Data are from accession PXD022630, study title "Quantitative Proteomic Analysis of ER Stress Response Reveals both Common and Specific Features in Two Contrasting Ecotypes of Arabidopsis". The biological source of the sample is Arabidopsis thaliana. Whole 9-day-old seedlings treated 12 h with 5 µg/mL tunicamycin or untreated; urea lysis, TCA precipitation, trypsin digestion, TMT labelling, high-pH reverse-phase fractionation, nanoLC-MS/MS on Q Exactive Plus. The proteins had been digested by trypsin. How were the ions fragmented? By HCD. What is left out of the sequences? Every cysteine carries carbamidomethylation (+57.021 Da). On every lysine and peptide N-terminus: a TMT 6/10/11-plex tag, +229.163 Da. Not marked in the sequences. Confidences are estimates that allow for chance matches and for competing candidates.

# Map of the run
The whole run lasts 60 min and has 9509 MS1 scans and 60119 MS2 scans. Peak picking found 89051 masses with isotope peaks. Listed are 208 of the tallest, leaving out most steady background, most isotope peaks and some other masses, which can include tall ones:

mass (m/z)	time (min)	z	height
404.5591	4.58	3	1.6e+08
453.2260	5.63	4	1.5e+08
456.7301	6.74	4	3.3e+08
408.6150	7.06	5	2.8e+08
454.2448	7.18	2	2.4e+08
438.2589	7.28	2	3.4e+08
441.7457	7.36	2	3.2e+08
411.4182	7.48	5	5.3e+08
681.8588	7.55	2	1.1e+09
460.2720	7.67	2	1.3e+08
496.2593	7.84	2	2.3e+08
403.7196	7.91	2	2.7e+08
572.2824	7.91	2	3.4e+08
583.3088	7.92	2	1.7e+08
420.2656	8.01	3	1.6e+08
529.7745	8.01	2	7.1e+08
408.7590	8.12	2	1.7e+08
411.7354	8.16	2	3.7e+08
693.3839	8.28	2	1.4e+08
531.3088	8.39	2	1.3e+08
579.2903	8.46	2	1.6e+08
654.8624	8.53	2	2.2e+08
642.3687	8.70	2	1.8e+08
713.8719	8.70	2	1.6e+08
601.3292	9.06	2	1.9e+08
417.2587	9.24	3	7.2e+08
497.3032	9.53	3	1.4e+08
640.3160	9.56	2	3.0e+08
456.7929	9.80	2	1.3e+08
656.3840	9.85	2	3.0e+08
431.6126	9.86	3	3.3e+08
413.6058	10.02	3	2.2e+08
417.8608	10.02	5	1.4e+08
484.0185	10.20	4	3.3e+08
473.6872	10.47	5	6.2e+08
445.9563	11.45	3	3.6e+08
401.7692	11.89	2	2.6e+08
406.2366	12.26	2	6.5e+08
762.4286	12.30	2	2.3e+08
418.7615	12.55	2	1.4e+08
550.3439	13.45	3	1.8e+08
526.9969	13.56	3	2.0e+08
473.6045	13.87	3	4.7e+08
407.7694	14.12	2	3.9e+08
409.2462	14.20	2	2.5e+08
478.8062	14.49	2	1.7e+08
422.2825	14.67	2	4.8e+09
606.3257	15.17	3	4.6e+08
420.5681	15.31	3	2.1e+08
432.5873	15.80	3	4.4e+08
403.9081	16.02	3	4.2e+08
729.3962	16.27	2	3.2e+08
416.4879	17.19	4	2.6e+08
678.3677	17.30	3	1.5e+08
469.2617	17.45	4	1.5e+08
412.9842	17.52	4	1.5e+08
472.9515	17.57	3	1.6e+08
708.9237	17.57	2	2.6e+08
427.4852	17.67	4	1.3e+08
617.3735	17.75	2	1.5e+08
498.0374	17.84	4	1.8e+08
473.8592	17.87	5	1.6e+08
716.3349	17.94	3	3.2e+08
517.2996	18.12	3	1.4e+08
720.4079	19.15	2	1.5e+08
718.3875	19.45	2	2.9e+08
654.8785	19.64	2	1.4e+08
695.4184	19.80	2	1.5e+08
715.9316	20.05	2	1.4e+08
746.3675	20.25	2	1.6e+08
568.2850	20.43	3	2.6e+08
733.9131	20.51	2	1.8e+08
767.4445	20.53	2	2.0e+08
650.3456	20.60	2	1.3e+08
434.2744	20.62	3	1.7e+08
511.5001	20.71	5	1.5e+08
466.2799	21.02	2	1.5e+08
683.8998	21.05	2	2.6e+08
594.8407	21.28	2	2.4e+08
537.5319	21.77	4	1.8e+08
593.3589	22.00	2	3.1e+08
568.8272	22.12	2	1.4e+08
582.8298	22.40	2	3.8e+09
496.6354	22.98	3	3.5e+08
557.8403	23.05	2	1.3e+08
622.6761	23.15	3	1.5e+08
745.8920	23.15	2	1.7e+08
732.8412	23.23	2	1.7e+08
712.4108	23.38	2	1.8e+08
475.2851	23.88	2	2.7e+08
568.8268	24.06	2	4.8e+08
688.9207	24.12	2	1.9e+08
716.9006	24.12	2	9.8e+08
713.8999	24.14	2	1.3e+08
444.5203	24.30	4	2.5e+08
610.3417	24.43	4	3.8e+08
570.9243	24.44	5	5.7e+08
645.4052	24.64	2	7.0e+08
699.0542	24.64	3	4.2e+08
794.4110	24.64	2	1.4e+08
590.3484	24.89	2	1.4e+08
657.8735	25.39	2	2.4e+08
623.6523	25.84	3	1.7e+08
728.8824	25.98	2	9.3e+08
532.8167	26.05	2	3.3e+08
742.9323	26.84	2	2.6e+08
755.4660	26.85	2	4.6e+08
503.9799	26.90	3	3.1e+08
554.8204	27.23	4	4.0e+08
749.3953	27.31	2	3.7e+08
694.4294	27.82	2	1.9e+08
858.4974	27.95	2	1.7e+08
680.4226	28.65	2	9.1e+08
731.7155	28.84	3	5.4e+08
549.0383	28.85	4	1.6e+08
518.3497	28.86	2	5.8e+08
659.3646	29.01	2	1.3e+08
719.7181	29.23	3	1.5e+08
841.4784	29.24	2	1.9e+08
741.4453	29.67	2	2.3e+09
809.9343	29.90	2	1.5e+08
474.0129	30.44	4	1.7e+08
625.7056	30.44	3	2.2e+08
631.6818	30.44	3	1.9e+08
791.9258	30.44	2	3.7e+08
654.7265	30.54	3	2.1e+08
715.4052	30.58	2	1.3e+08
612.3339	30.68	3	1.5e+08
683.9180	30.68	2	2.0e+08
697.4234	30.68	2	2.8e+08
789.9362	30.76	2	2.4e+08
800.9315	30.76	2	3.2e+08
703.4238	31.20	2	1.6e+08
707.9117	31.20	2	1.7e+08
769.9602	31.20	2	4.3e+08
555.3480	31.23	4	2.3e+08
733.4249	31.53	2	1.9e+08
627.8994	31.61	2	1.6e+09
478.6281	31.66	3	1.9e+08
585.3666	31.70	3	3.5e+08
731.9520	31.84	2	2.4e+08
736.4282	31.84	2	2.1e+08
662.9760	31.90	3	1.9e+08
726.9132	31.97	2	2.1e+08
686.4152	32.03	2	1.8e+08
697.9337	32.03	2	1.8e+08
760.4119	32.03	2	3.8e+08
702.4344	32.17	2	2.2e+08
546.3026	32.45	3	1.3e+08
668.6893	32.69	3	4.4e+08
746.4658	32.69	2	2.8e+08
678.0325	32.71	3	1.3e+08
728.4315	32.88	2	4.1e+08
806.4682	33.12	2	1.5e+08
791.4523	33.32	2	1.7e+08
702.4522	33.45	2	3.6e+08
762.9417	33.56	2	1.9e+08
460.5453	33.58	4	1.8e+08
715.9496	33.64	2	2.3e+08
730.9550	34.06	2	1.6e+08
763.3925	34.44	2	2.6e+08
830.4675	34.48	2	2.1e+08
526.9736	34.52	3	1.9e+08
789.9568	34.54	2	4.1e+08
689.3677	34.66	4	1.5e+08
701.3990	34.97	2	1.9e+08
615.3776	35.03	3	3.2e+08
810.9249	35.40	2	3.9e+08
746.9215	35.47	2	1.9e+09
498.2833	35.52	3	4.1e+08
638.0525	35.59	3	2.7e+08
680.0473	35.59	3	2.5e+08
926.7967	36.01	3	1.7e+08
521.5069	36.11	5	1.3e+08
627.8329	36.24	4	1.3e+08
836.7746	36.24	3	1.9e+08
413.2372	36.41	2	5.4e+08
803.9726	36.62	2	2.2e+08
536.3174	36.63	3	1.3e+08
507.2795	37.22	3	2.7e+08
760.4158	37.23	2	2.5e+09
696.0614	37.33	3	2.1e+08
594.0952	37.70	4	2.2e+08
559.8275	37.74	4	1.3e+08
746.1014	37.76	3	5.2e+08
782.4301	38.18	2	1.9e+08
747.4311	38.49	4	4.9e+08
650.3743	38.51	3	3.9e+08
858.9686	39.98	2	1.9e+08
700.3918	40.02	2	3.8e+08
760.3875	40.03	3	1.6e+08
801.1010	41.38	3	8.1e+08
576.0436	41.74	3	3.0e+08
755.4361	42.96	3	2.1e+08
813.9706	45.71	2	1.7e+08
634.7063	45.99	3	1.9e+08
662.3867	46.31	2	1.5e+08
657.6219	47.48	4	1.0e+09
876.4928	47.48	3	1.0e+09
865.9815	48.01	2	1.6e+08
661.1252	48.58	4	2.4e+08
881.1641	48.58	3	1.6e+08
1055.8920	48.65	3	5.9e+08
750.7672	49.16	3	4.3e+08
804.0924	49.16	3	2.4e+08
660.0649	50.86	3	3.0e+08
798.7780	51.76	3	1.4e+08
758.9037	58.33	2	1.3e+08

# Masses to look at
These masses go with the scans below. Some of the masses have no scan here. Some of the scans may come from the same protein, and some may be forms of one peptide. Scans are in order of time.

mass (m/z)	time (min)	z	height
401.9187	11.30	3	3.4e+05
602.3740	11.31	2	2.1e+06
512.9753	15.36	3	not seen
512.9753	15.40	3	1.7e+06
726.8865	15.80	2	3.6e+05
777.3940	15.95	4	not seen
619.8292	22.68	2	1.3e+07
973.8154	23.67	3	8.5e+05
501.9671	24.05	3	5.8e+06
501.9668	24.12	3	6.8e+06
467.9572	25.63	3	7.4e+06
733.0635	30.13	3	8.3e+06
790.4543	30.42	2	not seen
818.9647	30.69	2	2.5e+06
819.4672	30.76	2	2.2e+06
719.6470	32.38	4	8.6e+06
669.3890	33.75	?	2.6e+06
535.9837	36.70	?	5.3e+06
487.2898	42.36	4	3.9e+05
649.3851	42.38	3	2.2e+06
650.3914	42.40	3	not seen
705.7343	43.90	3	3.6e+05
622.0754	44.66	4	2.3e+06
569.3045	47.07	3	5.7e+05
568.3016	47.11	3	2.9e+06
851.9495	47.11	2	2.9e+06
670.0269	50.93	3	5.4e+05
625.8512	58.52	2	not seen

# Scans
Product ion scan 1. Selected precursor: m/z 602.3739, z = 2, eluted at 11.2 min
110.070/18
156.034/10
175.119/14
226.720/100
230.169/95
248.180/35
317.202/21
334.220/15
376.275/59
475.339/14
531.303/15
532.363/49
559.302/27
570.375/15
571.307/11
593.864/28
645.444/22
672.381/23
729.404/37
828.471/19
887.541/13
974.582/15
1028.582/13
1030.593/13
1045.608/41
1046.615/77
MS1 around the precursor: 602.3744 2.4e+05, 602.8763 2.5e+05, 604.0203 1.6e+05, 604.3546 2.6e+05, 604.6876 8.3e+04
Best hit: SNQLGVK
Reliability: 99%
Identified fragments:
230.169  tag ion
317.202  b1
376.275  y1
475.339  y2
531.303  a3
532.363  y3
559.302  b3
593.864  precursor-NH3++
645.444  y4
672.381  b4
729.404  b5
828.471  b6
887.541  y6

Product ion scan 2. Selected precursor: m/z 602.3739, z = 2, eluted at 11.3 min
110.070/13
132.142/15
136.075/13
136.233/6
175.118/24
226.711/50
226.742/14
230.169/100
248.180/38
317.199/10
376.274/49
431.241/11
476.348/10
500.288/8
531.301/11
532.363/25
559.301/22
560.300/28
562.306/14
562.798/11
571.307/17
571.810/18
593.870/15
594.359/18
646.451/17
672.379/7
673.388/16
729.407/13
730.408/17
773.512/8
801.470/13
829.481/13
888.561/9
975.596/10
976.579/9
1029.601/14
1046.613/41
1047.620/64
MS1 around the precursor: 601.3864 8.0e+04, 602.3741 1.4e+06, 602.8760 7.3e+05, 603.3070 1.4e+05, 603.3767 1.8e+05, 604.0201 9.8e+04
Same precursor as scan 1 and at about the same time. The peaks in common include scan 1's b1, b3, b4, b5, y1 and y3.
Best hit: SNQLGVK
Reliability: 99%
Identified fragments:
230.169  tag ion
317.199  b1
376.274  y1
431.241  b2
531.301  a3
532.363  y3
559.301  b3
593.870  precursor-NH3++
672.379  b4
729.407  b5
773.512  y5

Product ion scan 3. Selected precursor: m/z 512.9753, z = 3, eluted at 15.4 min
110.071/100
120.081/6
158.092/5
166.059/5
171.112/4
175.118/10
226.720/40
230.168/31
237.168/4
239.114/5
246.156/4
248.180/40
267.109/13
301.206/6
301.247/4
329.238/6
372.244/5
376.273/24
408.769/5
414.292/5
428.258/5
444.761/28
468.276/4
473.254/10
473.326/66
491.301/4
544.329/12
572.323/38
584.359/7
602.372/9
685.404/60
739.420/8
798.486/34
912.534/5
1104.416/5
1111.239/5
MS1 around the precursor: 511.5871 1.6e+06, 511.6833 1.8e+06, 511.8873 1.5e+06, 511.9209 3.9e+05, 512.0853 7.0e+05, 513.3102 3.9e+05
Best hit: ENVLIHEPK
Reliability: 99%
Identified fragments:
110.071  immonium H
230.168  tag ion
237.168  y2++
239.114  internal-HE-CO
267.109  internal-HE
376.273  y1
468.276  b6++
473.254  b2
473.326  y2
544.329  a3
572.323  b3
584.359  y3-H2O
602.372  y3
685.404  b4
739.420  y4
798.486  b5

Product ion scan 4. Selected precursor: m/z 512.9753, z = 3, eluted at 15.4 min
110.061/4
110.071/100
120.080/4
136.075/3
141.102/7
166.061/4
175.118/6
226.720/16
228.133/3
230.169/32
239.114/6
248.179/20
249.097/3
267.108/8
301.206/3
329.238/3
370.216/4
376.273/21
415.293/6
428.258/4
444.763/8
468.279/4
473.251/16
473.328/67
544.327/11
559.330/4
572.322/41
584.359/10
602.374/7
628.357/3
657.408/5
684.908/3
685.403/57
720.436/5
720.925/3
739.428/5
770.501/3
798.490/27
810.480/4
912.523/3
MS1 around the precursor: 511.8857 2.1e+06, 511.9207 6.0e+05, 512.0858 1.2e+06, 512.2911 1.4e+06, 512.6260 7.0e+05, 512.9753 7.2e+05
Same precursor as scan 3 and at about the same time. The peaks in common include scan 3's b3, b4, b5, b6++, y1, y2, y3 and y4.
Best hit: ENVLIHEPK
Reliability: 99%
Identified fragments:
110.071  immonium H
230.169  tag ion
239.114  internal-HE-CO
249.097  internal-HE-H2O
267.108  internal-HE
370.216  y4++
376.273  y1
468.279  b6++
473.251  b2
473.328  y2
544.327  a3
572.322  b3
584.359  y3-H2O
602.374  y3
657.408  a4
685.403  b4
739.428  y4
770.501  a5
798.490  b5

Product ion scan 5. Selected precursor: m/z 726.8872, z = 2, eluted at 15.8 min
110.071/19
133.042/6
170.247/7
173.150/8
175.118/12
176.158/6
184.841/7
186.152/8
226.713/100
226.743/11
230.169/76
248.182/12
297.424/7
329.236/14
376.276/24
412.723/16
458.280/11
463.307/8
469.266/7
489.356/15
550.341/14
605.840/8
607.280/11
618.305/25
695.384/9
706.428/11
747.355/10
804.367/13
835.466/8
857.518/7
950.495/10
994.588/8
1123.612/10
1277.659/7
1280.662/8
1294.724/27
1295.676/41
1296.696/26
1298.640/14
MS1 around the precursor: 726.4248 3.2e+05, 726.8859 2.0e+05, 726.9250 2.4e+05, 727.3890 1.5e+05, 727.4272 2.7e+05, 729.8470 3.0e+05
Best hit: SWDEGVSSK
Reliability: 99%
Identified fragments:
230.169  tag ion
376.276  y1
463.307  y2
550.341  y3
618.305  b3
706.428  y5
747.355  b4
804.367  b5
835.466  y6
950.495  y7

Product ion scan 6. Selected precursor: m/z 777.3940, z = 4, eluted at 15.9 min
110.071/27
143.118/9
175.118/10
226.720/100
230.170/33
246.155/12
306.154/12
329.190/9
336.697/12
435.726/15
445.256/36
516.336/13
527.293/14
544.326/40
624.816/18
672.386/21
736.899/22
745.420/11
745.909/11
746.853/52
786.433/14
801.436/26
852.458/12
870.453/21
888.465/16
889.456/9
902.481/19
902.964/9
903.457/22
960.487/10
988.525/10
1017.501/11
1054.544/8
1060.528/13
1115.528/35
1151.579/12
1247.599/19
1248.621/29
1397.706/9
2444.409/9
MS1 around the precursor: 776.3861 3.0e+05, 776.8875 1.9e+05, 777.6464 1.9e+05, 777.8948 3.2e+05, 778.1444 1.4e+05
Best hit: SQVQESVSNDTMVKPDSSTTPTPGR
Reliability: 99%
Identified fragments:
175.118  y1
230.170  tag ion
306.154  y6-NH3++
329.190  y3
445.256  b2
516.336  a3
527.293  y5
544.326  b3
672.386  b4
736.899  y12++
786.433  y13++
801.436  b5
870.453  b6-H2O
888.465  b6
889.456  b6 isotope
902.481  y15++
903.457  y9
1060.528  y18++
1115.528  y11

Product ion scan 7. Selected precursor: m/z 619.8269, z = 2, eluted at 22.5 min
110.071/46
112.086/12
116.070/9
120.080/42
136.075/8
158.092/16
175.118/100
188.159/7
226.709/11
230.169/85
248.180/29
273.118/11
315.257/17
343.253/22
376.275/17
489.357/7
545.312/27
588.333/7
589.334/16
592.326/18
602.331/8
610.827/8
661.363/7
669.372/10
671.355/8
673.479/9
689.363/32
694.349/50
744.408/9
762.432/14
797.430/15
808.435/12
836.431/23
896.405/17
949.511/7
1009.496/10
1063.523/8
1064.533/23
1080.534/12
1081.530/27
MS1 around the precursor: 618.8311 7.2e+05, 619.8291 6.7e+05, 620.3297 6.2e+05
Best hit: LSDGSFLDR
Reliability: 90%
Identified fragments:
112.086  immonium R-NH3
120.080  immonium F
158.092  y1-NH3
175.118  y1
230.169  tag ion
273.118  y2-NH3
315.257  a1
343.253  b1
545.312  b3
602.331  b4
610.827  precursor-H2O++
661.363  a5
671.355  b5-H2O
689.363  b5
694.349  y6
808.435  a6
836.431  b6
896.405  y8
949.511  b7
1064.533  b8

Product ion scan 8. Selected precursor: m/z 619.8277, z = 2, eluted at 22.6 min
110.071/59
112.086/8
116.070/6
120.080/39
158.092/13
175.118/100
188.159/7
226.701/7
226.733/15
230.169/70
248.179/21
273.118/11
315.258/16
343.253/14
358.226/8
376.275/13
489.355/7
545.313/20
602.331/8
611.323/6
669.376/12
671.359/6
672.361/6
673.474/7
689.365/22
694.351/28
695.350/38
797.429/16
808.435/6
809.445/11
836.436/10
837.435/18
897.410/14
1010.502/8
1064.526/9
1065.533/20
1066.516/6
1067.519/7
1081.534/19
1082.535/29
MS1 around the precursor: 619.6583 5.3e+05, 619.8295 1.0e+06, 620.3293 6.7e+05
Same precursor as scan 7 and at about the same time. The peaks in common include scan 7's b1, b3, b4, b5, b6, y1 and y6.
Best hit: LSDGSFLDR
Reliability: 99%
Identified fragments:
112.086  immonium R-NH3
120.080  immonium F
158.092  y1-NH3
175.118  y1
230.169  tag ion
273.118  y2-NH3
315.258  a1
343.253  b1
545.313  b3
602.331  b4
611.323  precursor-NH3++
671.359  b5-H2O
689.365  b5
694.351  y6
808.435  a6
836.436  b6

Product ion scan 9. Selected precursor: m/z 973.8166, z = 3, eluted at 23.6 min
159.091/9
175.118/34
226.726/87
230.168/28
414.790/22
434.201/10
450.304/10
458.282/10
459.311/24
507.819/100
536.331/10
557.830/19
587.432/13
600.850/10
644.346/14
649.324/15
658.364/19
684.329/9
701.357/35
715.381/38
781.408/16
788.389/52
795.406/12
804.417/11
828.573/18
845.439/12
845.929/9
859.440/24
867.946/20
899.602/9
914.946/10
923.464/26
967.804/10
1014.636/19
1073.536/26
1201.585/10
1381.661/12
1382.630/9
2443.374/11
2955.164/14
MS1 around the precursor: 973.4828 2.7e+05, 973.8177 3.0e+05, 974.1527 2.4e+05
Best hit: KIQAN[Deamidated]GENDCQQVWSGPLSGDR via the M+1 peak
Reliability: 90%
Identified fragments:
159.091  immonium W
175.118  y1
230.168  tag ion
414.790  b3++
434.201  y4
450.304  b4++
507.819  b5++
536.331  b6++
587.432  b1
600.850  b7++
644.346  y6
684.329  y7-NH3
701.357  y7
715.381  b9++
788.389  y8
795.406  b10++
828.573  b3
859.440  b11++
899.602  b4
914.946  b12-NH3++
923.464  b12++
967.804  precursor-NH3+++
1014.636  b5
1073.536  y10
1201.585  y11

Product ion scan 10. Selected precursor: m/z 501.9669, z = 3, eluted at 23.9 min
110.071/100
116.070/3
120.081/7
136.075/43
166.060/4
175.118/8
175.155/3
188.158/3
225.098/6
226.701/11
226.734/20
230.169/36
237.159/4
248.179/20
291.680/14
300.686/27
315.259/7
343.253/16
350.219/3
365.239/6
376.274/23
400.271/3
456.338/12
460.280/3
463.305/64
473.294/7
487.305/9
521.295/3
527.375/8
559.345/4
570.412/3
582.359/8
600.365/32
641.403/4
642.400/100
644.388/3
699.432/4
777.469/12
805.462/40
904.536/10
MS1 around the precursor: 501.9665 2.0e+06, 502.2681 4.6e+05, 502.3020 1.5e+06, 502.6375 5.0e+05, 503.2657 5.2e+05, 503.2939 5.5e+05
Best hit: LLADYVHSK
Reliability: 99%
Identified fragments:
110.071  immonium H
136.075  immonium Y
225.098  internal-HS
230.169  tag ion
291.680  y3-H2O++
300.686  y3++
315.259  a1
343.253  b1
350.219  y4++
376.274  y1
456.338  b2
463.305  y2
521.295  b7++
527.375  b3
582.359  y3-H2O
600.365  y3
642.400  b4
699.432  y4
777.469  a5
805.462  b5
904.536  b6

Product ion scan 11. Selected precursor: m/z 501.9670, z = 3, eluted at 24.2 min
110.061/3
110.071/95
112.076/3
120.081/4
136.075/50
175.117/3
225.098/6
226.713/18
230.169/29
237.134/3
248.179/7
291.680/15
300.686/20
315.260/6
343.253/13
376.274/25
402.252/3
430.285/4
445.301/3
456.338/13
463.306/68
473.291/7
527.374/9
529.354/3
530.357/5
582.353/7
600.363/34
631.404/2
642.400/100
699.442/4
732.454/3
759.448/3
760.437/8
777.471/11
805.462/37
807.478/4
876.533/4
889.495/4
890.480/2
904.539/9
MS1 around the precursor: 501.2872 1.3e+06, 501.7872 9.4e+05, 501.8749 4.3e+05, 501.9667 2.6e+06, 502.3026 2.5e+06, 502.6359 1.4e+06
Same precursor as scan 10 and at about the same time. Shared peaks include that scan's b3, b4, b5, b6, y1, y2, y3 and y3++.
Best hit: LLADYVHSK
Reliability: 99%
Identified fragments:
110.071  immonium H
136.075  immonium Y
225.098  internal-HS
230.169  tag ion
237.134  internal-VH
291.680  y3-H2O++
300.686  y3++
315.260  a1
343.253  b1
376.274  y1
445.301  y2-H2O
456.338  b2
463.306  y2
527.374  b3
582.353  y3-H2O
600.363  y3
642.400  b4
777.471  a5
805.462  b5
876.533  a6
904.539  b6

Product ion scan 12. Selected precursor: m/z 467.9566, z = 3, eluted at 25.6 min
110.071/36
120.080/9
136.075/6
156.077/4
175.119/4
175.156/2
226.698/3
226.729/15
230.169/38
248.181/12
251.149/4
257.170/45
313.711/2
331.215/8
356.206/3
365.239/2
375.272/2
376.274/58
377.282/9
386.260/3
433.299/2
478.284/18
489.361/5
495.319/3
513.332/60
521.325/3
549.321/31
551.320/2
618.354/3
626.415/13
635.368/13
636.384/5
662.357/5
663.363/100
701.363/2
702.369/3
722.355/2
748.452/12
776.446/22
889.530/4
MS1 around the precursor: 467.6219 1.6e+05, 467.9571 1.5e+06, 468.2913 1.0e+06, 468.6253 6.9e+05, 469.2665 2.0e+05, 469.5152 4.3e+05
Best hit: TFANILHK
Reliability: 99%
Identified fragments:
110.071  immonium H
120.080  immonium F
230.169  tag ion
251.149  internal-LH
257.170  y2++
313.711  y3++
331.215  b1
376.274  y1
377.282  y1 isotope
478.284  b2
495.319  y2-H2O
513.332  y2
521.325  a3
549.321  b3
626.415  y3
635.368  a4
663.363  b4
748.452  a5
776.446  b5
889.530  b6

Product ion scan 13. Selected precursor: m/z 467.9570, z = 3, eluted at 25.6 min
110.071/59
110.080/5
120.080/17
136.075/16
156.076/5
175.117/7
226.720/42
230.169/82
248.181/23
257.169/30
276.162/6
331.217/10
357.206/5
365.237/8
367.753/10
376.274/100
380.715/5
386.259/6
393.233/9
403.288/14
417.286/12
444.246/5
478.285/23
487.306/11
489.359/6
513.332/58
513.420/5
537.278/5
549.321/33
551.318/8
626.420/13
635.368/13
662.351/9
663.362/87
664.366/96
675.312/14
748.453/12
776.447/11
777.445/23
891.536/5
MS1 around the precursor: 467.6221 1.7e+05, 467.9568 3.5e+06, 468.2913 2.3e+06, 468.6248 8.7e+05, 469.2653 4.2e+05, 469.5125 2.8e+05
Same precursor as scan 12 and at about the same time. Shared peaks include scan 12's b2, b3, b4, b5, y1, y2, y2++ and y3.
Best hit: TFANILHK
Reliability: 99%
Identified fragments:
110.071  immonium H
120.080  immonium F
230.169  tag ion
257.169  y2++
331.217  b1
376.274  y1
478.285  b2
513.332  y2
549.321  b3
626.420  y3
635.368  a4
663.362  b4
748.453  a5
776.447  b5

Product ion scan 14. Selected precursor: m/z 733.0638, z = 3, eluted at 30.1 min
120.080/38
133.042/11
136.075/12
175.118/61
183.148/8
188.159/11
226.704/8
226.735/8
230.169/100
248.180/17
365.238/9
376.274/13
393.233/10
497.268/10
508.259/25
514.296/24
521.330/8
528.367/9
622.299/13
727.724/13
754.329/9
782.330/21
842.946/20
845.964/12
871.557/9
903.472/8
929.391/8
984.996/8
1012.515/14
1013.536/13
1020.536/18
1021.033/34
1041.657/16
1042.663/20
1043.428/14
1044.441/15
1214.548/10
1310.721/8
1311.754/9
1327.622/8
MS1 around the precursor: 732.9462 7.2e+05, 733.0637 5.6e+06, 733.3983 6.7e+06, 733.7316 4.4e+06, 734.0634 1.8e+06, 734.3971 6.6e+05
Best hit: YDNCFNLGIKPIER
Reliability: 99%
Identified fragments:
120.080  immonium F
133.042  immonium C(cam)
136.075  immonium Y
175.118  y1
230.169  tag ion
365.238  a1
393.233  b1
497.268  y4-NH3
508.259  b2
514.296  y4
521.330  y7++
528.367  internal-GIK
622.299  b3
754.329  a4
782.330  b4
871.557  y5
929.391  b5
1041.657  y7
1042.663  y7 isotope
1043.428  b6
1044.441  b6 isotope

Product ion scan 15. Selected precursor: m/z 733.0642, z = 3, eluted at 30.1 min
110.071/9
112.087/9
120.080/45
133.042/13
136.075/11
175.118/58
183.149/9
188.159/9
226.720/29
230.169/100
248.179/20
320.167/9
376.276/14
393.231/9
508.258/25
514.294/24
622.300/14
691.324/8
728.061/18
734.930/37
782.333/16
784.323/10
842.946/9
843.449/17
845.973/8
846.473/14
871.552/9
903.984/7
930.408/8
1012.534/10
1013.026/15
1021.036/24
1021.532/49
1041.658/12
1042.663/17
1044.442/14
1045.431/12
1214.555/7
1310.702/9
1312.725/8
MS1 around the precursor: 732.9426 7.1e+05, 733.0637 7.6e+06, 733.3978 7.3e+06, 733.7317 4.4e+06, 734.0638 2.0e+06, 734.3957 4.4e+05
The same precursor as scan 14 and at about the same time. Recurring here: that scan's b1, b2, b3, b4, y1, y4, y5 and y7.
Best hit: YDNCFNLGIKPIER
Reliability: 99%
Identified fragments:
112.087  immonium R-NH3
120.080  immonium F
133.042  immonium C(cam)
136.075  immonium Y
175.118  y1
230.169  tag ion
393.231  b1
508.258  b2
514.294  y4
622.300  b3
782.333  b4
871.552  y5
1041.658  y7

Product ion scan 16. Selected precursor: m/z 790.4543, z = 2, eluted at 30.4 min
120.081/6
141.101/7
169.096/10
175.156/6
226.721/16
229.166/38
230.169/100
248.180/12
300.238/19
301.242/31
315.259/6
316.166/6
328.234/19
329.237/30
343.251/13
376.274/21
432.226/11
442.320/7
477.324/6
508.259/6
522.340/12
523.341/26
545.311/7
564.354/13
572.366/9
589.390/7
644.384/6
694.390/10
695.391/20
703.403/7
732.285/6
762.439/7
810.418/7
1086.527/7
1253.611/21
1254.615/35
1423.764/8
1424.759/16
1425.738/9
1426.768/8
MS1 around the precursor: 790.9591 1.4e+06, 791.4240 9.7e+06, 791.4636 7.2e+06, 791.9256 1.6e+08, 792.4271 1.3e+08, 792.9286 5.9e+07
Best hit: SDIVSVSWTK
Reliability: 90%
Identified fragments:
230.169  tag ion
376.274  y1
432.226  b2
477.324  y2
545.311  b3
644.384  b4

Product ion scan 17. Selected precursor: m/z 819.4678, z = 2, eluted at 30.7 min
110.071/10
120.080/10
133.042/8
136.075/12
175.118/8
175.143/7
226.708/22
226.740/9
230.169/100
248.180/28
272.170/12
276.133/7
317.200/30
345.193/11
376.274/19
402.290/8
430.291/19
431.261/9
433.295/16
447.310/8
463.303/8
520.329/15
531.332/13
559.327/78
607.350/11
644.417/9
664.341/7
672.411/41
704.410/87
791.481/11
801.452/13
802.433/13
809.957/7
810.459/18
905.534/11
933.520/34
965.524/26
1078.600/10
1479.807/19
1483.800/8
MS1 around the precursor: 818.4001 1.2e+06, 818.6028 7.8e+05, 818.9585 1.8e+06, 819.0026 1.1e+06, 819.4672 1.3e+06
Best hit: SLEIFNPSSGK via the M+1 peak
Reliability: 99%
Identified fragments:
120.080  immonium F
230.169  tag ion
317.200  b1
376.274  y1
402.290  a2
430.291  b2
433.295  y2
520.329  y3
531.332  a3
559.327  b3
607.350  y4
644.417  a4
672.411  b4
704.410  y5
809.957  precursor-H2O++
810.459  precursor-NH3++
905.534  a6
933.520  b6
965.524  y7
1078.600  y8

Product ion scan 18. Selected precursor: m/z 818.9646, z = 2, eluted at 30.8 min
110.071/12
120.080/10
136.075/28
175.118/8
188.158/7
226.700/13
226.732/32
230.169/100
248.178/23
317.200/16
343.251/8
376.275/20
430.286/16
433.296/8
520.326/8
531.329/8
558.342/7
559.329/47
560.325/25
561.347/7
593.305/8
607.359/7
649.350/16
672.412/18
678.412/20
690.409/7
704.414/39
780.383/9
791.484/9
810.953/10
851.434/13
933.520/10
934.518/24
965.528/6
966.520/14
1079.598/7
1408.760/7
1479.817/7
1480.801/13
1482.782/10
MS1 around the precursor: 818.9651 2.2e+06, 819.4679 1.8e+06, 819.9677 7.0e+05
Best hit: SLEIFNPSSGK
Reliability: 99%
Identified fragments:
120.080  immonium F
230.169  tag ion
317.200  b1
376.275  y1
430.286  b2
433.296  y2
520.326  y3
531.329  a3
559.329  b3
560.325  b3 isotope
607.359  y4
672.412  b4
704.414  y5
933.520  b6
965.528  y7

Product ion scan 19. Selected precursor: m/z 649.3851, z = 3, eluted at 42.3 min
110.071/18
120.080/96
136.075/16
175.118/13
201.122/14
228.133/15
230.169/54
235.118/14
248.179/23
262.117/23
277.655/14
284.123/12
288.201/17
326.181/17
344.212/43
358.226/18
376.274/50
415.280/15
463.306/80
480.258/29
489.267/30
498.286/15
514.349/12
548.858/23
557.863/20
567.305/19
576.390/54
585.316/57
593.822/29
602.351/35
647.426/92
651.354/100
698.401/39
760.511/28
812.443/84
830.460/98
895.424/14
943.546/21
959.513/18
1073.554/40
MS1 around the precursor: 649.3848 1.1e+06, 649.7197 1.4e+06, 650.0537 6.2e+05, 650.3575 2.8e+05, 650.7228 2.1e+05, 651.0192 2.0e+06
Best hit: NPGSLNFNLIAISK
Reliability: 99%
Identified fragments:
120.080  immonium F
201.122  internal-SL
228.133  internal-LN
230.169  tag ion
262.117  internal-NF
344.212  b1
376.274  y1
463.306  y2
498.286  b3
567.305  b4-H2O
576.390  y3
585.316  b4
647.426  y4
698.401  b5
760.511  y5
812.443  b6
959.513  b7
1073.554  b8

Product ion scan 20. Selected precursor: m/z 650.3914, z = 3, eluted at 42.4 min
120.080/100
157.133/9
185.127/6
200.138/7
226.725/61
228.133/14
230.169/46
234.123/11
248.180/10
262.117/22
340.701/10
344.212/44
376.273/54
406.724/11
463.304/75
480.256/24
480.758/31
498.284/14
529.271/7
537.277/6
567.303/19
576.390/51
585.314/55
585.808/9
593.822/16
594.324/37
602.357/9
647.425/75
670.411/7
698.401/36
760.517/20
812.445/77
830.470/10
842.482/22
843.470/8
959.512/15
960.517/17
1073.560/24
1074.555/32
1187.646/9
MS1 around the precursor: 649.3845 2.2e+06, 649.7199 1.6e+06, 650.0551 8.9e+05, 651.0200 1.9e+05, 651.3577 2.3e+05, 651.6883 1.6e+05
Best hit: NPGSLNFNLIAISK via the M+3 peak
Reliability: 90%
Identified fragments:
120.080  immonium F
157.133  internal-IA-CO
185.127  internal-IA
200.138  internal-LN-CO
228.133  internal-LN
230.169  tag ion
234.123  internal-NF-CO
262.117  internal-NF
344.212  b1
376.273  y1
463.304  y2
498.284  b3
567.303  b4-H2O
576.390  y3
585.314  b4
647.425  y4
670.411  a5
698.401  b5
760.517  y5
812.445  b6
959.512  b7
960.517  b7 isotope
1073.560  b8
1074.555  b8 isotope

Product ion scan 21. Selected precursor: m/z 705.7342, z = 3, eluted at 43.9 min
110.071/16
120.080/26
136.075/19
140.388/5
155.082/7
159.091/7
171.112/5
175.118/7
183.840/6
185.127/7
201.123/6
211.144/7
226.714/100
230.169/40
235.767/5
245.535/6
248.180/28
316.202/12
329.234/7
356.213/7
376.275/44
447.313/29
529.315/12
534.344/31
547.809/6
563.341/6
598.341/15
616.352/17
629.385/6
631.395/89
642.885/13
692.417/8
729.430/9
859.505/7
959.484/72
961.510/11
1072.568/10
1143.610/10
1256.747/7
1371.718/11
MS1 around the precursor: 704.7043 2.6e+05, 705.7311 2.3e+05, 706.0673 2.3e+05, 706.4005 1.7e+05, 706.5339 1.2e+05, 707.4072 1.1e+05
Best hit: VAESLDDLALDIPSAK
Reliability: 99%
Identified fragments:
185.127  internal-LA
201.123  internal-SL
211.144  internal-IP
230.169  tag ion
316.202  y4++
329.234  b1
376.275  y1
447.313  y2
529.315  b3
534.344  y3
598.341  b4-H2O
616.352  b4
631.395  y4
729.430  b5
859.505  y6
959.484  b7
1072.568  b8
1143.610  b9
1371.718  b11

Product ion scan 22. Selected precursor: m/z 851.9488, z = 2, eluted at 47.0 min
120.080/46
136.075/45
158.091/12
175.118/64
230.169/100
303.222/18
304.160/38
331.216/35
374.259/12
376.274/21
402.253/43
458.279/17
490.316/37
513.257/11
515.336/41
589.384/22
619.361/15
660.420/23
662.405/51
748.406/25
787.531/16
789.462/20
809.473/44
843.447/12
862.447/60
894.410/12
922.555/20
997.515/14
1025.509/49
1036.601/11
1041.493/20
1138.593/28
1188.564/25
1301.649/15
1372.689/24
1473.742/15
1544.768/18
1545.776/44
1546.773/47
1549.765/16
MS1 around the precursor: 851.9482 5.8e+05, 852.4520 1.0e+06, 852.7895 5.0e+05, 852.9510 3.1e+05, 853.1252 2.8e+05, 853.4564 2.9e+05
Best hit: TALFFLNSFEER
Reliability: 99%
Identified fragments:
120.080  immonium F
158.091  y1-NH3
175.118  y1
230.169  tag ion
303.222  a1
304.160  y2
331.216  b1
374.259  a2
402.253  b2
515.336  b3
662.405  b4
809.473  b5
922.555  b6
1036.601  b7
1041.493  y8
1188.564  y9
1301.649  y10
1372.689  y11

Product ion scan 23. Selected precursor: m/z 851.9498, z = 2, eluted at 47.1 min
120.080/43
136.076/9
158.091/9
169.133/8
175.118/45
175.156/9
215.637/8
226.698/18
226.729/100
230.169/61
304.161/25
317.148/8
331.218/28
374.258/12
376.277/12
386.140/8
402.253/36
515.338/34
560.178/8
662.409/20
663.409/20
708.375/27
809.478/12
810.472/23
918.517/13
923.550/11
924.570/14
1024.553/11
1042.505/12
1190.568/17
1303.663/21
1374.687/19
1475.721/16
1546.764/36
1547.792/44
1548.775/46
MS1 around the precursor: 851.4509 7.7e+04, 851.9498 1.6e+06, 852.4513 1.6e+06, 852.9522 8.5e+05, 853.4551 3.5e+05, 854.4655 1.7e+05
Same precursor as scan 22 and at about the same time. Recurring here: scan 22's b1, b2, b3, b4, b5, y1 and y2.
Best hit: TALFFLNSFEER
Reliability: 99%
Identified fragments:
120.080  immonium F
158.091  y1-NH3
175.118  y1
230.169  tag ion
304.161  y2
331.218  b1
374.258  a2
402.253  b2
515.338  b3
662.409  b4
809.478  b5

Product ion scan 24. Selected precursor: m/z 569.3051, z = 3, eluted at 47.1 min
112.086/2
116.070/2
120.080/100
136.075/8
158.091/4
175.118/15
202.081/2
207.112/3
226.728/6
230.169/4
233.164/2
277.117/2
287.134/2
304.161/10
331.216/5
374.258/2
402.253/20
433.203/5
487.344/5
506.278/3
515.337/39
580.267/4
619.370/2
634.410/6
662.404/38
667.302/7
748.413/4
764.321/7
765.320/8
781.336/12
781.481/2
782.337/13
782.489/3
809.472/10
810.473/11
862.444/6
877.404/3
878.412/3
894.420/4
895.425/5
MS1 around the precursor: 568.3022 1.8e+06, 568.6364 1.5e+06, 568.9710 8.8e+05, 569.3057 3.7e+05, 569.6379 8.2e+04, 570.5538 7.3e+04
Best hit: TALFFLNSFEER via the M+3 peak
Reliability: 99%
Identified fragments:
112.086  immonium R-NH3
120.080  immonium F
158.091  y1-NH3
175.118  y1
202.081  internal-NS
230.169  tag ion
277.117  internal-FE
287.134  y2-NH3
304.161  y2
331.216  b1
374.258  a2
402.253  b2
433.203  y3
487.344  a3
515.337  b3
580.267  y4
634.410  a4
662.404  b4
667.302  y5
764.321  y6-NH3
765.320  y6-NH3 isotope
781.336  y6
781.481  a5
782.337  y6 isotope
782.489  a5 isotope
809.472  b5
810.473  b5 isotope
877.404  y7-NH3
878.412  y7-NH3 isotope
894.420  y7
895.425  y7 isotope

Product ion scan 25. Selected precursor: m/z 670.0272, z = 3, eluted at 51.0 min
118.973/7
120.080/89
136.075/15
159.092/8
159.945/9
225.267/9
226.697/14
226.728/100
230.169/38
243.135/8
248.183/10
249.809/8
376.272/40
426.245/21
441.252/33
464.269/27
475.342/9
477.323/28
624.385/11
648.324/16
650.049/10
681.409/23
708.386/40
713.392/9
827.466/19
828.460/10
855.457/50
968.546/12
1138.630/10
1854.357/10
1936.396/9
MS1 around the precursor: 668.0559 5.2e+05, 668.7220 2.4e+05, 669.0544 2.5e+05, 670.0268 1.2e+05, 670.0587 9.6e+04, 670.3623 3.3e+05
Best hit: SFPFFLEETGFTK
Reliability: 98%
Identified fragments:
120.080  immonium F
230.169  tag ion
243.135  internal-LE
376.272  y1
464.269  b2
477.323  y2
624.385  y3
681.409  y4
708.386  b4
827.466  a5
828.460  a5 isotope
855.457  b5
968.546  b6

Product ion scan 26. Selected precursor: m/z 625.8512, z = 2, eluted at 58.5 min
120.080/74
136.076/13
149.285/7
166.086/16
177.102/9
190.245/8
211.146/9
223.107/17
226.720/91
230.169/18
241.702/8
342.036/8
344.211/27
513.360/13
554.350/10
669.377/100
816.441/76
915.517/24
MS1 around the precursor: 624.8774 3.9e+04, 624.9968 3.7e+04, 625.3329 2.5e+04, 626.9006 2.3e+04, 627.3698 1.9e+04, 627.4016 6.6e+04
Best hit: NPIDFVLGF
Reliability: 99%
Identified fragments:
120.080  immonium F
166.086  y1
211.146  internal-PI
223.107  y2
230.169  tag ion
344.211  b1
554.350  b3
669.377  b4
816.441  b5
915.517  b6

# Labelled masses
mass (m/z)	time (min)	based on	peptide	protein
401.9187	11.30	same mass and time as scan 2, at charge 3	SNQLGVK	SSRP1
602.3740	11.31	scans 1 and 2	SNQLGVK	SSRP1
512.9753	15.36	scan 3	ENVLIHEPK	Sn1-specific diacylglycerol lipase alpha (A0A178VMV7)
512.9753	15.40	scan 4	ENVLIHEPK	Sn1-specific diacylglycerol lipase alpha (A0A178VMV7)
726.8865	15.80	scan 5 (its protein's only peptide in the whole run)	SWDEGVSSK	PRXIIF (rests on one peptide)
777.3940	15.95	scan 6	SQVQESVSNDTMVKPDSSTTPTPGR	PHOT2
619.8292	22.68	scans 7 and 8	LSDGSFLDR	UCH3
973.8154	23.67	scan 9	KIQAN[Deamidated]GENDCQQVWSGPLSGDR via the M+1 peak	AGAL3
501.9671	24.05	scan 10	LLADYVHSK	AGAL3
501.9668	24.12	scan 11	LLADYVHSK	AGAL3
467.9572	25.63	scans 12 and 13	TFANILHK	PHOT2
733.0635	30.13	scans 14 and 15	YDNCFNLGIKPIER	AGAL3
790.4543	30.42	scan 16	SDIVSVSWTK	SSRP1
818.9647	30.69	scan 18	SLEIFNPSSGK	PHOT2
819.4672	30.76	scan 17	SLEIFNPSSGK via the M+1 peak	PHOT2
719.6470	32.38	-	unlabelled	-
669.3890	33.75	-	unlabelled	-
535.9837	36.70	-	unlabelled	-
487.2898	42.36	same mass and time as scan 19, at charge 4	NPGSLNFNLIAISK	UCH3
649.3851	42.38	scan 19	NPGSLNFNLIAISK	UCH3
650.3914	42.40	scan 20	NPGSLNFNLIAISK via the M+3 peak	UCH3
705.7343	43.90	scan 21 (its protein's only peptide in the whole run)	VAESLDDLALDIPSAK	MRF1 (rests on one peptide)
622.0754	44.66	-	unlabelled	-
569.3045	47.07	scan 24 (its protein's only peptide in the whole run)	TALFFLNSFEER via the M+3 peak	ABC1K8 (rests on one peptide)
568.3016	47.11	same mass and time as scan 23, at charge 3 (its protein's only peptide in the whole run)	TALFFLNSFEER	ABC1K8 (rests on one peptide)
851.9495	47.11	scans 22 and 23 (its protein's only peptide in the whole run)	TALFFLNSFEER	ABC1K8 (rests on one peptide)
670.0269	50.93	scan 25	SFPFFLEETGFTK	Sn1-specific diacylglycerol lipase alpha (A0A178VMV7)
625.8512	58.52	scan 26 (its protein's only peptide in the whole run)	NPIDFVLGF	F13I12.120 (rests on one peptide)

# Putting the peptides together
- Scans 1, 2 and 16: 2 peptides of FACT complex subunit SSRP1 (SSRP1, Q05153). These scans cover residues 46-55 and 59-65 of its 646 residues.
- Scans 3, 4 and 25: 2 peptides of Sn1-specific diacylglycerol lipase alpha (AXX17_At3g14600, A0A178VMV7). These scans cover residues 142-163 of its 642 residues.
- Scans 6, 12, 13, 17 and 18: 3 peptides of Phototropin-2 (PHOT2, P93025). These scans cover residues 22-32, 284-308 and 812-819 of its 915 residues.
- Scans 7, 8, 19 and 20: 2 peptides of Ubiquitin carboxyl-terminal hydrolase 3 (UCH3, Q8GWE1). These scans cover residues 119-127 and 219-232 of its 234 residues.
- Scans 9, 10, 11, 14 and 15: 3 peptides of Alpha-galactosidase 3 (AGAL3, Q8VXZ7). These scans cover residues 142-150, 192-205 and 343-364 of its 437 residues.